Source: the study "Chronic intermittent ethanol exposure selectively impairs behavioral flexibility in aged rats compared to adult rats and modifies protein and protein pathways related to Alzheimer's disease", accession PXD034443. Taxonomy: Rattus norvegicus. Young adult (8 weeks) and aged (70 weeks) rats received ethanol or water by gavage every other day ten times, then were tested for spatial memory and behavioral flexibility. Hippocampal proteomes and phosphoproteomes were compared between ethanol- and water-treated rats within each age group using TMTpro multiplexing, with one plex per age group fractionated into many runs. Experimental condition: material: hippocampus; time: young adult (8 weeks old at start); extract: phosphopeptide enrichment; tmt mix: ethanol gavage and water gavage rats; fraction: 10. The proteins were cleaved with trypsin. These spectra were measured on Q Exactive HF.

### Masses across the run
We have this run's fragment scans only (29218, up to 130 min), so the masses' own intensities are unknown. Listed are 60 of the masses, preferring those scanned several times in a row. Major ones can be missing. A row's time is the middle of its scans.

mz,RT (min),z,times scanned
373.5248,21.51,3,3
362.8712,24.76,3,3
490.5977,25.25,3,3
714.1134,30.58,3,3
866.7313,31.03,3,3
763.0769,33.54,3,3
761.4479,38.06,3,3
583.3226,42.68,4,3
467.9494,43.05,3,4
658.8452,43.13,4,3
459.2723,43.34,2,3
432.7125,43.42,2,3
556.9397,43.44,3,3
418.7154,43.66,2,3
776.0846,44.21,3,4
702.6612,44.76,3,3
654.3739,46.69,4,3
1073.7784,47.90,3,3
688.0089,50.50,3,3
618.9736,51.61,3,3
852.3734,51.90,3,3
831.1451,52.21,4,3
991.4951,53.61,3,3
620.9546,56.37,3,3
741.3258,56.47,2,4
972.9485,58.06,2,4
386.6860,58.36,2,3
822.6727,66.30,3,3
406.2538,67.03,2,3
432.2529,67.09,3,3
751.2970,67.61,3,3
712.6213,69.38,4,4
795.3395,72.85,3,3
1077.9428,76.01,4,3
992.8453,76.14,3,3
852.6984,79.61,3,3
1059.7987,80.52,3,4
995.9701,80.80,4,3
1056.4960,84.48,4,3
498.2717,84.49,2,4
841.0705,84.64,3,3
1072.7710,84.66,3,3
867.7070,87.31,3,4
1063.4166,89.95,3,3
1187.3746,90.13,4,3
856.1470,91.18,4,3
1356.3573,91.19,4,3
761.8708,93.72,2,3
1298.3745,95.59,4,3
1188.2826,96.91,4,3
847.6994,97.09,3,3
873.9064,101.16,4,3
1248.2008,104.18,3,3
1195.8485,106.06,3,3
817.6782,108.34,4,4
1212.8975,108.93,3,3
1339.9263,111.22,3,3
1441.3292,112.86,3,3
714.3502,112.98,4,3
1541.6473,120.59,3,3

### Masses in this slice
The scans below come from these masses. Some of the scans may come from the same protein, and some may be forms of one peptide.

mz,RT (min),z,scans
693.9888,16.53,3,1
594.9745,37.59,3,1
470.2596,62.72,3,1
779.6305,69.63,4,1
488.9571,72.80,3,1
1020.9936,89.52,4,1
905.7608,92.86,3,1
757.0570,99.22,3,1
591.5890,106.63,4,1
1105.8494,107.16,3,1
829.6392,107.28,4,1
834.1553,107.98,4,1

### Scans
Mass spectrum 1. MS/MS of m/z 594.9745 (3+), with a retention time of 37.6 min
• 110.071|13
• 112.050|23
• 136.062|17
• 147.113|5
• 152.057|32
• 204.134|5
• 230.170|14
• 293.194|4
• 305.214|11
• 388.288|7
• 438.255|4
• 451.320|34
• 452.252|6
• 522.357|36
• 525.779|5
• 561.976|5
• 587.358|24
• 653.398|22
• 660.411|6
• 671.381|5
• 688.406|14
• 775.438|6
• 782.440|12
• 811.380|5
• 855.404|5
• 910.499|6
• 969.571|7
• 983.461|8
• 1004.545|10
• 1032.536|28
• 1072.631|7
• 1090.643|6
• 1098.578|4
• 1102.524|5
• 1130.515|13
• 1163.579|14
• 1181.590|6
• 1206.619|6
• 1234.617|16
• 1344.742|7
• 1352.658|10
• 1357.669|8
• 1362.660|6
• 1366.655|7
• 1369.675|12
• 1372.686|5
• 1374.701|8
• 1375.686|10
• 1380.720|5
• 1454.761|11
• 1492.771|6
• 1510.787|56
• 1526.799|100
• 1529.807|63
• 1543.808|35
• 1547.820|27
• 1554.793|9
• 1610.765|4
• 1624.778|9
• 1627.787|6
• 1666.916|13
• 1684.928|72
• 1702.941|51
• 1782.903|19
Proposed sequence: [TMTpro]-RGS[Phospho]TSQEMAK[TMTpro] (0.85); else [TMTpro]-RGSTS[Phospho]QEMAK[TMTpro] (0.10); else [TMTpro]-RGST[Phospho]SQEMAK[TMTpro] (0.05)
Labelled peaks for the leading candidate: cleaved tag 305.214 | y_1 451.320 | b_6-H3PO4^2 452.252 | y_2 522.357 | b_3-H3PO4 587.358 | y_3 653.398 | b_4-H3PO4 688.406 | b_5-H3PO4 775.438 | y_4 782.440 | b_5-H2O 855.404 | y_5 910.499 | b_6-H2O 983.461 | b_7-H3PO4 1032.536 | y_7 1098.578 | a_7 1102.524 | b_7 1130.515 | b_8-H3PO4 1163.579 | b_9-H3PO4 1234.617 | precursor 1782.903

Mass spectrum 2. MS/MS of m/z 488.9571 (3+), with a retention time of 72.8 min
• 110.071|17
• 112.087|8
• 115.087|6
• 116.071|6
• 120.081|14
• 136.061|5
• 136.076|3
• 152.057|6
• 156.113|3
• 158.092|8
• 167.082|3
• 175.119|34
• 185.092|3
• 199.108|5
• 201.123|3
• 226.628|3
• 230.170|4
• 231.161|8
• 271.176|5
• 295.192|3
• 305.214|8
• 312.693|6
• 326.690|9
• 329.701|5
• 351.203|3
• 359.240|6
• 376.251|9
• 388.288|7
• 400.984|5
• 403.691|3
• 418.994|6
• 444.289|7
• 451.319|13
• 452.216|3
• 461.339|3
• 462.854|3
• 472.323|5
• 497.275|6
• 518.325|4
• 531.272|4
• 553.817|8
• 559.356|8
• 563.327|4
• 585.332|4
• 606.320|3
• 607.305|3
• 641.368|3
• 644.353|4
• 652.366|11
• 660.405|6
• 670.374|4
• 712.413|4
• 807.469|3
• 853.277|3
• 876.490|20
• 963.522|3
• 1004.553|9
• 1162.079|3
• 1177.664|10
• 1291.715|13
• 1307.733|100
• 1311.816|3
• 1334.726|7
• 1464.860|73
Proposed sequence: [TMTpro]-RQS[Dehydrated]FTSLALR (0.90)
Labelled peaks: imm R-NH3 112.087 | imm F 120.081 | y_1-NH3 158.092 | y_1 175.119 | b_1^2 231.161 | y_2-NH3 271.176 | b_2^2 295.192 | cleaved tag 305.214 | b_3^2 329.701 | y_3 359.240 | y_4 472.323 | b_6^2 497.275 | b_7^2 553.817 | y_5 559.356 | b_3-NH3 641.368 | y_6 660.405 | y_7 807.469 | y_8 876.490 | y_9 1004.553 | b_8 1177.664 | precursor 1464.860

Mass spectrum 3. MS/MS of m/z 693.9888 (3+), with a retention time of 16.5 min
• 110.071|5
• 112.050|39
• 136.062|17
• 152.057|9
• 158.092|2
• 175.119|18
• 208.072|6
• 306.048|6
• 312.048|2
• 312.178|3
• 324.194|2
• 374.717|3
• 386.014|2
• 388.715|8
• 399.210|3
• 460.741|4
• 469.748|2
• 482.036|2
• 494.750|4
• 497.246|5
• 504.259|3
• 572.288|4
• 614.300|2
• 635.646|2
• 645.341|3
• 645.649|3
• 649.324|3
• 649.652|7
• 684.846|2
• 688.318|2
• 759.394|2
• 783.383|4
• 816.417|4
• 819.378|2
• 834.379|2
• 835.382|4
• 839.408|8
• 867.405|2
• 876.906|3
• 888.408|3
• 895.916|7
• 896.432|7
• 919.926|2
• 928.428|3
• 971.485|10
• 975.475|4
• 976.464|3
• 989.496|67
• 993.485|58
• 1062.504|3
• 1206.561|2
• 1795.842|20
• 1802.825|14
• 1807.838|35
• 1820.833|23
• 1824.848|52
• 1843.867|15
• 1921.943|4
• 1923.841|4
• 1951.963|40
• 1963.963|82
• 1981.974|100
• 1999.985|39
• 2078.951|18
Proposed sequence: [TMTpro]-GREEGSS[Phospho]PGPQSQSHR (0.99)
Labelled peaks: imm H 110.071 | y_1-NH3 158.092 | y_1 175.119 | y_2 312.178 | b_3^2 324.194 | b_4^2 388.715 | y_3 399.210 | b_6^2 460.741 | y_9^2 497.246 | b_9-H3PO4^2 572.288 | y_5 614.300 | b_11-H3PO4^2 684.846 | precursor-NH3^3 688.318 | b_4-NH3 759.394 | b_5-NH3 816.417 | y_7 839.408 | y_8 896.432 | y_9-H2O 975.475 | y_9-NH3 976.464 | b_7-H3PO4 989.496 | y_9 993.485 | y_10-H3PO4 1062.504 | y_12-H3PO4 1206.561

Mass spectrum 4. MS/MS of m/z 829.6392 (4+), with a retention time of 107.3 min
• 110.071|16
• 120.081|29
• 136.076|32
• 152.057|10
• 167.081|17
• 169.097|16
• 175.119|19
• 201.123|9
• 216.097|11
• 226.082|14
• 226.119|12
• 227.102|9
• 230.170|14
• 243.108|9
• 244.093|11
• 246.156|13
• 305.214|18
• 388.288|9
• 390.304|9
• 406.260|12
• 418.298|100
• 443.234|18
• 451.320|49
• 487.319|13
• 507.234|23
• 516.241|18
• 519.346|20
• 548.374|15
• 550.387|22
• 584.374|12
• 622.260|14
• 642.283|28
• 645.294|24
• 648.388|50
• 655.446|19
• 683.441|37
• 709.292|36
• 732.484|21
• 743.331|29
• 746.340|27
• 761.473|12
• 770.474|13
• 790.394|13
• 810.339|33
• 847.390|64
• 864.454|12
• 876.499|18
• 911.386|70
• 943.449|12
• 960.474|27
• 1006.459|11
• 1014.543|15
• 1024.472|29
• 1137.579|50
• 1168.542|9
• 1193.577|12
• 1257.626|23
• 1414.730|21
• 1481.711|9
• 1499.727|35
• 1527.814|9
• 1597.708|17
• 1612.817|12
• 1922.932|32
Proposed sequence: [TMTpro]-LPS[Phospho]VSDENENQLAGDGPALLTTSDGAM[Oxidation]GR (0.85); else [TMTpro]-LPSVS[Phospho]DENENQLAGDGPALLTTSDGAM[Oxidation]GR (0.15)
Labelled peaks for the leading candidate: y_1 175.119 | GPA internal 226.119 | AGD internal 244.093 | cleaved tag 305.214 | a_1 390.304 | b_1 418.298 | y_5-CH4SO 443.234 | y_5 507.234 | b_3-H3PO4 584.374 | y_6 622.260 | y_7-CH4SO 645.294 | b_4-H3PO4 683.441 | y_7 709.292 | y_8-CH4SO 746.340 | b_5-H3PO4 770.474 | y_8 810.339 | y_9-CH4SO 847.390 | y_9 911.386 | y_10-CH4SO 960.474 | y_10-H2O 1006.459 | b_7-H3PO4 1014.543 | y_10 1024.472 | b_9-H3PO4 1257.626 | b_11-H3PO4 1499.727 | b_11 1597.708 | b_12-H3PO4 1612.817

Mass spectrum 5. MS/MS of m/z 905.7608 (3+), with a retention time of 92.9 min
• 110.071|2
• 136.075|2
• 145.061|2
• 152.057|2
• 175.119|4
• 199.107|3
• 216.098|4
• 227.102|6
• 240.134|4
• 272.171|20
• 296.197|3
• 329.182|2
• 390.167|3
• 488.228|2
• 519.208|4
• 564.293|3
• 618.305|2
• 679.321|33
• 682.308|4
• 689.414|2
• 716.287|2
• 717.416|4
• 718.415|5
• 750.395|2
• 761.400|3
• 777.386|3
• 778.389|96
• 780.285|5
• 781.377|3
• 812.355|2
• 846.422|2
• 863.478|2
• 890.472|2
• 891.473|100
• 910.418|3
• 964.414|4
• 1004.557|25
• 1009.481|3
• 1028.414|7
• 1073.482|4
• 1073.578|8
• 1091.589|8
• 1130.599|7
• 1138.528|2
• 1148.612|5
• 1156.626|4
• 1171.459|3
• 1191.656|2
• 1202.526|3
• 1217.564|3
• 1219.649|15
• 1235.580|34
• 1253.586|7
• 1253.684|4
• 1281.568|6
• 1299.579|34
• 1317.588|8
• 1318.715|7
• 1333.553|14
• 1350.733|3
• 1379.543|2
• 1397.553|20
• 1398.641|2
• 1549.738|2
Proposed sequence: [TMTpro]-GSDDVLLSGAVPEYEVGHM[Oxidation]S[Phospho]PR (0.99)
Labelled peaks: imm H 110.071 | imm Y 136.075 | SG internal 145.061 | y_1 175.119 | PE-CO internal 199.107 | SGA internal 216.098 | PE internal 227.102 | y_2 272.171 | LSGA internal 329.182 | PEY internal 390.167 | y_4-H3PO4 488.228 | PEYE internal 519.208 | b_3 564.293 | b_4 679.321 | y_6-H3PO4 682.308 | y_6-CH4SO 716.287 | a_5 750.395 | b_5 778.389 | y_6 780.285 | y_7-H3PO4 781.377 | a_6 863.478 | b_6 891.473 | y_8-H3PO4 910.418 | b_7 1004.557 | y_9-H3PO4 1073.482 | b_8-H2O 1073.578 | b_8 1091.589 | b_9-H2O 1130.599 | b_9 1148.612 | y_9 1171.459 | a_10 1191.656 | y_10-H3PO4 1202.526 | b_10 1219.649 | y_11-H3PO4 1299.579 | b_11 1318.715 | y_11-CH4SO 1333.553 | y_11-H2O 1379.543 | y_11 1397.553 | y_12-H3PO4 1398.641

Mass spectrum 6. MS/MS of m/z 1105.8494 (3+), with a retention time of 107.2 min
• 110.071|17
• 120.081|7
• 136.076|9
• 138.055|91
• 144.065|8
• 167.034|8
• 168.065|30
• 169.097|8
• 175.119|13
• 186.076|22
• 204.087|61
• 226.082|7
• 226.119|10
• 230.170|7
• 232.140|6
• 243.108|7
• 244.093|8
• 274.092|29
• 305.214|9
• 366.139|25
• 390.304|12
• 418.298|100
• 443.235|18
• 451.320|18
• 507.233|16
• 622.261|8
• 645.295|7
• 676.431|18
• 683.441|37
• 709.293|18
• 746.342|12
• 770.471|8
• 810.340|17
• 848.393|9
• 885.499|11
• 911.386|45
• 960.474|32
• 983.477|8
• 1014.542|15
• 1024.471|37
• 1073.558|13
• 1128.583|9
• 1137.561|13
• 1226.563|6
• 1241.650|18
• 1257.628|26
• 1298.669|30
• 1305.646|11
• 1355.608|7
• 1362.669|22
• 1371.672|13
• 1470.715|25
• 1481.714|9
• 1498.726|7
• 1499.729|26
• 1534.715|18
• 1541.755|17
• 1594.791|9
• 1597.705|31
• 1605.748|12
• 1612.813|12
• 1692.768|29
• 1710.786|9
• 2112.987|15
The same neutral mass as scan 4, in a different charge state and at about the same time. Shared peaks include scan 4's b_11, y_1, y_5, y_6, y_7, y_8, y_9 and y_10.
Proposed sequence: [TMTpro]-LPS[Phospho]VSDENENQLAGDGPALLTTSDGAM[Oxidation]GR (0.70); else [TMTpro]-LPSVS[Phospho]DENENQLAGDGPALLTTSDGAM[Oxidation]GR (0.30)
Labelled peaks for the leading candidate: PA internal 169.097 | y_1 175.119 | EN-H2O internal 226.082 | GPA internal 226.119 | y_2 232.140 | NQ internal 243.108 | EN internal 244.093 | cleaved tag 305.214 | a_1 390.304 | b_1 418.298 | y_5-CH4SO 443.235 | y_5 507.233 | y_6 622.261 | y_7-CH4SO 645.295 | b_4-H3PO4 683.441 | y_7 709.293 | y_8-CH4SO 746.342 | b_5-H3PO4 770.471 | y_8 810.340 | b_6-H3PO4 885.499 | y_9 911.386 | y_10-CH4SO 960.474 | b_6 983.477 | b_7-H3PO4 1014.542 | y_10 1024.471 | y_11-CH4SO 1073.558 | b_8-H3PO4 1128.583 | y_11 1137.561 | b_8 1226.563 | y_13-CH4SO 1241.650 | b_9-H3PO4 1257.628 | y_14-CH4SO 1298.669 | y_13 1305.646 | b_9 1355.608 | y_14 1362.669 | b_10-H3PO4 1371.672 | y_16-CH4SO 1470.715 | b_11-H3PO4 1499.729 | y_16 1534.715 | y_17-CH4SO 1541.755 | b_11 1597.705 | y_17 1605.748 | b_12-H3PO4 1612.813 | b_12-H2O 1692.768 | b_12 1710.786

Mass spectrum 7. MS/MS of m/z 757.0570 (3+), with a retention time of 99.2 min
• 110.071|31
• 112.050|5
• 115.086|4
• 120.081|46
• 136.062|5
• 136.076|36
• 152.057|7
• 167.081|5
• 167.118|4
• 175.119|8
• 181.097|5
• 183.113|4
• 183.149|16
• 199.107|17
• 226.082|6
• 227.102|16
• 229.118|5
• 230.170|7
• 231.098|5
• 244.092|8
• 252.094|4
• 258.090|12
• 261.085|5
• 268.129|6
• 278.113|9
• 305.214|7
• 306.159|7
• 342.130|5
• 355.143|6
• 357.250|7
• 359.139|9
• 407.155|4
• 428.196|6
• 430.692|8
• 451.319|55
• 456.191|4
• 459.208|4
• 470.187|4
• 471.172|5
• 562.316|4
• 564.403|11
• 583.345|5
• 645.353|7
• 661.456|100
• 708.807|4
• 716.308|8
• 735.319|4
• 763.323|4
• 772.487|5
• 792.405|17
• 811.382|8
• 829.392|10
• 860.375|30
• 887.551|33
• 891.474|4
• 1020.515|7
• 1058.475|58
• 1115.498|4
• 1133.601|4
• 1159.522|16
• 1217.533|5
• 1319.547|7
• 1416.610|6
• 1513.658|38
Proposed sequence: QETEVELYNEFPEPIK[TMTpro] (0.90)
Labelled peaks: imm F 120.081 | imm Y 136.076 | PE-CO internal 199.107 | NE-H2O internal 226.082 | PE internal 227.102 | EV internal 229.118 | ET internal 231.098 | NE internal 244.092 | YN internal 278.113 | cleaved tag 305.214 | b_3-NH3 342.130 | YNE internal 407.155 | y_1 451.319 | ETEV internal 459.208 | b_4-H2O 470.187 | b_4-NH3 471.172 | y_2 564.403 | y_3 661.456 | b_6 716.308 | y_4-H2O 772.487 | b_7-H2O 811.382 | b_7 829.392 | y_5 887.551 | b_10-H2O 1217.533

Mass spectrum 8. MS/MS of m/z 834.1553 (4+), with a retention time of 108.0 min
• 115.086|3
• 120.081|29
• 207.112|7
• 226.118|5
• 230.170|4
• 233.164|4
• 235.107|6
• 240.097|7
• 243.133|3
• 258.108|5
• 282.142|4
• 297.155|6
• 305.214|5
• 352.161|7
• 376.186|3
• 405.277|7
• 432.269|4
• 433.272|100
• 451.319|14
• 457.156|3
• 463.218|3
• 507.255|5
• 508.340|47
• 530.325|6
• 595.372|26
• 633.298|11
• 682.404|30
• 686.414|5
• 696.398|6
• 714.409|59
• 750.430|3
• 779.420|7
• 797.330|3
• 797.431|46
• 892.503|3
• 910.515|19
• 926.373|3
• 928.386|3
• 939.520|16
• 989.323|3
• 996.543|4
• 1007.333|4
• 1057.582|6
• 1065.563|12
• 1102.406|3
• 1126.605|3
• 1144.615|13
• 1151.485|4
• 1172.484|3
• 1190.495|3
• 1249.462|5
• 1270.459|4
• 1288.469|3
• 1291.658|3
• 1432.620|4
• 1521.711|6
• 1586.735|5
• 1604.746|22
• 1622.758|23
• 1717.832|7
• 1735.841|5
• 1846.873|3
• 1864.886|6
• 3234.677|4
Proposed sequence: [TMTpro]-QPPSPQGS[Phospho]PEDDTLEQVSFLDSSGK[TMTpro] (0.99)
Labelled peaks: imm F 120.081 | SF-CO internal 207.112 | PQ internal 226.118 | SF internal 235.107 | EQ-H2O internal 240.097 | LE internal 243.133 | EQ internal 258.108 | PPS internal 282.142 | cleaved tag 305.214 | FLD internal 376.186 | a_1 405.277 | b_1 433.272 | y_1 451.319 | PEDD internal 457.156 | SFLD internal 463.218 | PPSPQ internal 507.255 | y_2 508.340 | b_2 530.325 | y_3 595.372 | y_4 682.404 | a_4 686.414 | b_4-H2O 696.398 | b_4 714.409 | y_5-H2O 779.420 | y_5 797.431 | y_6-H2O 892.503 | y_6 910.515 | b_6 939.520 | b_7 996.543 | y_7 1057.582 | b_8-H3PO4 1065.563 | y_8-H2O 1126.605 | y_8 1144.615 | b_10-H3PO4 1291.658 | b_12-H3PO4 1521.711 | b_13-H3PO4 1622.758 | b_14-H3PO4 1735.841 | b_15-H3PO4 1864.886

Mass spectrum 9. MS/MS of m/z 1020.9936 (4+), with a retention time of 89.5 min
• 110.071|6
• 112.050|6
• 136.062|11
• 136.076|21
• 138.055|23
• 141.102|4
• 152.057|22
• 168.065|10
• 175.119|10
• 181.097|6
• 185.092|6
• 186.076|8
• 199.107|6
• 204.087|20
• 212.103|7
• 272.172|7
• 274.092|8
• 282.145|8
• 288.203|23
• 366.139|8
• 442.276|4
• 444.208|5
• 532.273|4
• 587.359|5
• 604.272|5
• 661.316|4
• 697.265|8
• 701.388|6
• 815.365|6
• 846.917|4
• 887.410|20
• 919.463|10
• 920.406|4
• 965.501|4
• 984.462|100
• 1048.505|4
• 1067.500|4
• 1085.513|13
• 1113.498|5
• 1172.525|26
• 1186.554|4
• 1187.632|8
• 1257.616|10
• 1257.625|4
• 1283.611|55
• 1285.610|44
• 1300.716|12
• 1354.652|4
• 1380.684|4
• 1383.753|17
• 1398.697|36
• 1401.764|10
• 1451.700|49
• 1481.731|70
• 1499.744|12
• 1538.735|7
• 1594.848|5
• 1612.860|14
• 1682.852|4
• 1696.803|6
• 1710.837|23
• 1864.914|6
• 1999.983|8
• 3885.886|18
Proposed sequence: [TMTpro]-RGS[Phospho]ETEQLLTPNPGYGTQAGTSPAPTTPPEEEDLR (0.60); else [TMTpro]-RGSET[Phospho]EQLLTPNPGYGTQAGTSPAPTTPPEEEDLR (0.40)
Labelled peaks for the leading candidate: imm Y 136.076 | y_1 175.119 | TP-H2O internal 181.097 | SP internal 185.092 | TP internal 199.107 | PN internal 212.103 | y_2 288.203 | y_7^2 444.208 | y_4 532.273 | b_3-H3PO4 587.359 | PGYGTQ internal 604.272 | y_5 661.316 | PPEEED internal 697.265 | b_10-H3PO4^2 701.388 | b_12-H2O^2 846.917 | y_7 887.410 | b_15-H3PO4^2 965.501 | y_8 984.462 | y_9-H2O 1067.500 | y_9 1085.513 | b_7 1172.525 | y_10 1186.554 | b_8-H3PO4 1187.632 | a_8 1257.616 | y_11 1283.611 | b_8 1285.610 | b_9-H3PO4 1300.716 | y_12 1354.652 | b_9-H2O 1380.684 | b_9 1398.697 | b_10-H3PO4 1401.764 | y_13 1451.700 | b_10-H2O 1481.731 | b_10 1499.744 | y_14 1538.735 | b_12-H3PO4 1612.860 | a_12 1682.852 | y_16 1696.803 | b_12 1710.837 | b_14 1864.914

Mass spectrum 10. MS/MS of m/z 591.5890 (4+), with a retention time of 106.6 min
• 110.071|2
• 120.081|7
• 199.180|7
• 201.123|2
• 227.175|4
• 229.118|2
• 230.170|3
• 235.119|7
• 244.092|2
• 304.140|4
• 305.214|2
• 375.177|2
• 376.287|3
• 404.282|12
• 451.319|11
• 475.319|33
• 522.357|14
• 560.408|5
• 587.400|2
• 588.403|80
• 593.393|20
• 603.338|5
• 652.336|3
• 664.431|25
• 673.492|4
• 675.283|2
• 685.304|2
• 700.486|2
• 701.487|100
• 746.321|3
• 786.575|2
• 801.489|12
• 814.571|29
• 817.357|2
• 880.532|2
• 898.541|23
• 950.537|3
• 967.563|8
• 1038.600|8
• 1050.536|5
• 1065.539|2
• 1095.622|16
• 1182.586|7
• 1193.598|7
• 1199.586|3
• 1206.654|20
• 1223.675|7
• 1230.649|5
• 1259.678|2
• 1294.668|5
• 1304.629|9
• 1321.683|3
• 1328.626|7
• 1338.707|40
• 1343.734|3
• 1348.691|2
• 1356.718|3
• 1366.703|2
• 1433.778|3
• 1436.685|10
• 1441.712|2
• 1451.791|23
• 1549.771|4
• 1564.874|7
Proposed sequence: [TMTpro]-VALLLLDQGAS[Phospho]PHAAAK[TMTpro] (0.99)
Labelled peaks: imm H 110.071 | LL-CO internal 199.180 | LD-CO internal 201.123 | LL internal 227.175 | LD internal 229.118 | PH internal 235.119 | DQ internal 244.092 | cleaved tag 305.214 | a_1 376.287 | b_1 404.282 | y_1 451.319 | b_2 475.319 | y_2 522.357 | a_3 560.408 | b_3 588.403 | y_3 593.393 | y_4 664.431 | a_4 673.492 | b_4 701.487 | a_5 786.575 | y_5 801.489 | b_5 814.571 | y_6 898.541 | y_7-H3PO4 967.563 | y_8-H3PO4 1038.600 | y_7 1065.539 | y_9-H3PO4 1095.622 | y_9 1193.598 | y_10-H3PO4 1223.675 | y_10-NH3 1304.629 | y_11-H3PO4 1338.707 | y_11 1436.685 | y_12-H3PO4 1451.791 | y_12 1549.771 | y_13-H3PO4 1564.874

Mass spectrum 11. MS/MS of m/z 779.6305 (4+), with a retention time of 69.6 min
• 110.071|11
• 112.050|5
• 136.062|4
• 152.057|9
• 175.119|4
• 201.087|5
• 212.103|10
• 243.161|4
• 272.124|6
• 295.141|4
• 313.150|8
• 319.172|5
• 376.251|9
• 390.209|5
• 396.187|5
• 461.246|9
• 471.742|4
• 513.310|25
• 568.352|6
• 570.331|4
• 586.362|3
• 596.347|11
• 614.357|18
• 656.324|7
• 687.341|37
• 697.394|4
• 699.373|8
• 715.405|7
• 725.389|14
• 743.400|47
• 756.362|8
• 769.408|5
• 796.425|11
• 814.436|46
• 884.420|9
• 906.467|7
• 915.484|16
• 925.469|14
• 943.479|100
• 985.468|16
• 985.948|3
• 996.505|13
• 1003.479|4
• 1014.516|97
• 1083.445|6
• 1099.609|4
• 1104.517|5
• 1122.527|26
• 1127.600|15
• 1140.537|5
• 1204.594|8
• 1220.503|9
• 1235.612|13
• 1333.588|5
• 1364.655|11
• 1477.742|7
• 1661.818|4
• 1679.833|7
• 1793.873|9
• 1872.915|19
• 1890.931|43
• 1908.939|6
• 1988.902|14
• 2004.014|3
Proposed sequence: [TMTpro]-AHTEAEALPNTTLELHTQS[Phospho]PEAAGSR (0.99)
Labelled peaks: imm H 110.071 | y_1 175.119 | EA internal 201.087 | PN internal 212.103 | AEA internal 272.124 | PNT-H2O internal 295.141 | PNT internal 313.150 | y_3 319.172 | b_1 376.251 | y_4 390.209 | y_5 461.246 | b_2 513.310 | a_3 586.362 | b_3-H2O 596.347 | b_3 614.357 | PNTTLE internal 656.324 | y_7 687.341 | a_4 715.405 | b_4-H2O 725.389 | b_4 743.400 | y_8-H3PO4 756.362 | b_5-H2O 796.425 | b_5 814.436 | y_9-H3PO4 884.420 | a_6 915.484 | b_6-H2O 925.469 | b_6 943.479 | y_10-H3PO4 985.468 | y_18-H2O^2 985.948 | b_7-H2O 996.505 | b_7 1014.516 | y_10 1083.445 | a_8 1099.609 | y_11-H3PO4 1122.527 | b_8 1127.600 | y_11 1220.503 | y_12-H3PO4 1235.612 | y_12 1333.588 | y_13-H3PO4 1364.655 | y_14-H3PO4 1477.742 | y_16-H3PO4 1679.833 | y_17-H3PO4 1793.873 | y_18-H3PO4 1890.931 | y_18 1988.902 | y_19-H3PO4 2004.014

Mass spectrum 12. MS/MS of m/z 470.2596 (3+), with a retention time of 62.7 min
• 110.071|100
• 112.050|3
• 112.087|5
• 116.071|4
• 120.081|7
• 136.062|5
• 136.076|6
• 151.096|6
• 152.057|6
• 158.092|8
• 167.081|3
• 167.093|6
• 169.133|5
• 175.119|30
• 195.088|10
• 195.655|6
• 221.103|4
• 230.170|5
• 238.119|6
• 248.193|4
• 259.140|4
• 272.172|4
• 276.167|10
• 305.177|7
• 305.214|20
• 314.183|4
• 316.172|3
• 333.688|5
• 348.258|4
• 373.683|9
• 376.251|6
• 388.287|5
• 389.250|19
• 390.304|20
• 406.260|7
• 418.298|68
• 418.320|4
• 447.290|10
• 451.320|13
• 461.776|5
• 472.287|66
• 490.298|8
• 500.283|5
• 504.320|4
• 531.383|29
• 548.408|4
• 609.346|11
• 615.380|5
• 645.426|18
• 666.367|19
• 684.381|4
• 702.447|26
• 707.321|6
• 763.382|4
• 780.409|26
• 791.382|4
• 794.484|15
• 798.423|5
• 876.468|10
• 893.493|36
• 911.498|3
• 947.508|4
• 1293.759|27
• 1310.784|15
Proposed sequence: [TMTpro]-ILNGHT[Phospho]LTR (0.99)
Labelled peaks: imm H 110.071 | imm R-NH3 112.087 | y_1-NH3 158.092 | GH-CO internal 167.093 | y_1 175.119 | GH internal 195.088 | y_2-NH3 259.140 | y_2 276.167 | y_5-H3PO4^2 305.177 | cleaved tag 305.214 | y_6-H3PO4^2 333.688 | y_3 389.250 | a_1 390.304 | b_1 418.298 | b_6-H3PO4^2 461.776 | y_4-H3PO4 472.287 | b_2 531.383 | y_5-H3PO4 609.346 | b_3 645.426 | y_6-H3PO4 666.367 | b_4 702.447 | y_5 707.321 | y_7-H3PO4 780.409 | y_8-H3PO4 893.493

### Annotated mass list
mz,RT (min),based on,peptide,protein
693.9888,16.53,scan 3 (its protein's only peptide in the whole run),[TMTpro]-GREEGSS[Phospho]PGPQSQSHR,Zrsr2-ps1 (rests on one peptide)
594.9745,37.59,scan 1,[TMTpro]-RGS[Phospho]TSQEMAK[TMTpro] (site uncertain),Bod1l1
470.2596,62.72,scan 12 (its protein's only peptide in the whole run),[TMTpro]-ILNGHT[Phospho]LTR,Letm1 (rests on one peptide)
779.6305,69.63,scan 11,[TMTpro]-AHTEAEALPNTTLELHTQS[Phospho]PEAAGSR,Cnst
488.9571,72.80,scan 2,[TMTpro]-RQS[Dehydrated]FTSLALR,Ank3
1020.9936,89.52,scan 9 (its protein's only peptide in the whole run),[TMTpro]-RGS[Phospho]ETEQLLTPNPGYGTQAGTSPAPTTPPEEEDLR (site uncertain),Mcoln1 (rests on one peptide)
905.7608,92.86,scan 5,[TMTpro]-GSDDVLLSGAVPEYEVGHM[Oxidation]S[Phospho]PR,Bod1l1
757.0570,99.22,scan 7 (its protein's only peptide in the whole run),QETEVELYNEFPEPIK[TMTpro],Rab7a (rests on one peptide)
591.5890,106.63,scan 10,[TMTpro]-VALLLLDQGAS[Phospho]PHAAAK[TMTpro],Ank3
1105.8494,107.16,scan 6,[TMTpro]-LPS[Phospho]VSDENENQLAGDGPALLTTSDGAM[Oxidation]GR (site uncertain),Cnst
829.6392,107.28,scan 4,[TMTpro]-LPS[Phospho]VSDENENQLAGDGPALLTTSDGAM[Oxidation]GR (site uncertain),Cnst
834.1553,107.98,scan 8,[TMTpro]-QPPSPQGS[Phospho]PEDDTLEQVSFLDSSGK[TMTpro],Ank3

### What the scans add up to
- Scans 1 and 5: 2 peptides of Biorientation of chromosomes in cell division 1-like 1 (Bod1l1, M0RC54). These scans cover residues 1069-1078 and 1989-2010 of its 3039 residues.
- Scans 2, 8 and 10: 3 peptides of Ankyrin 3 (Ank3, A0ABK0M8U1). These scans cover residues 596-612, 1418-1427 and 3085-3109 of its 4292 residues.
- Scans 4, 6 and 11: 2 peptides of Consortin, connexin sorting protein (Cnst, A0A8I5ZKG8). These scans cover residues 115-143 and 426-451 of its 786 residues.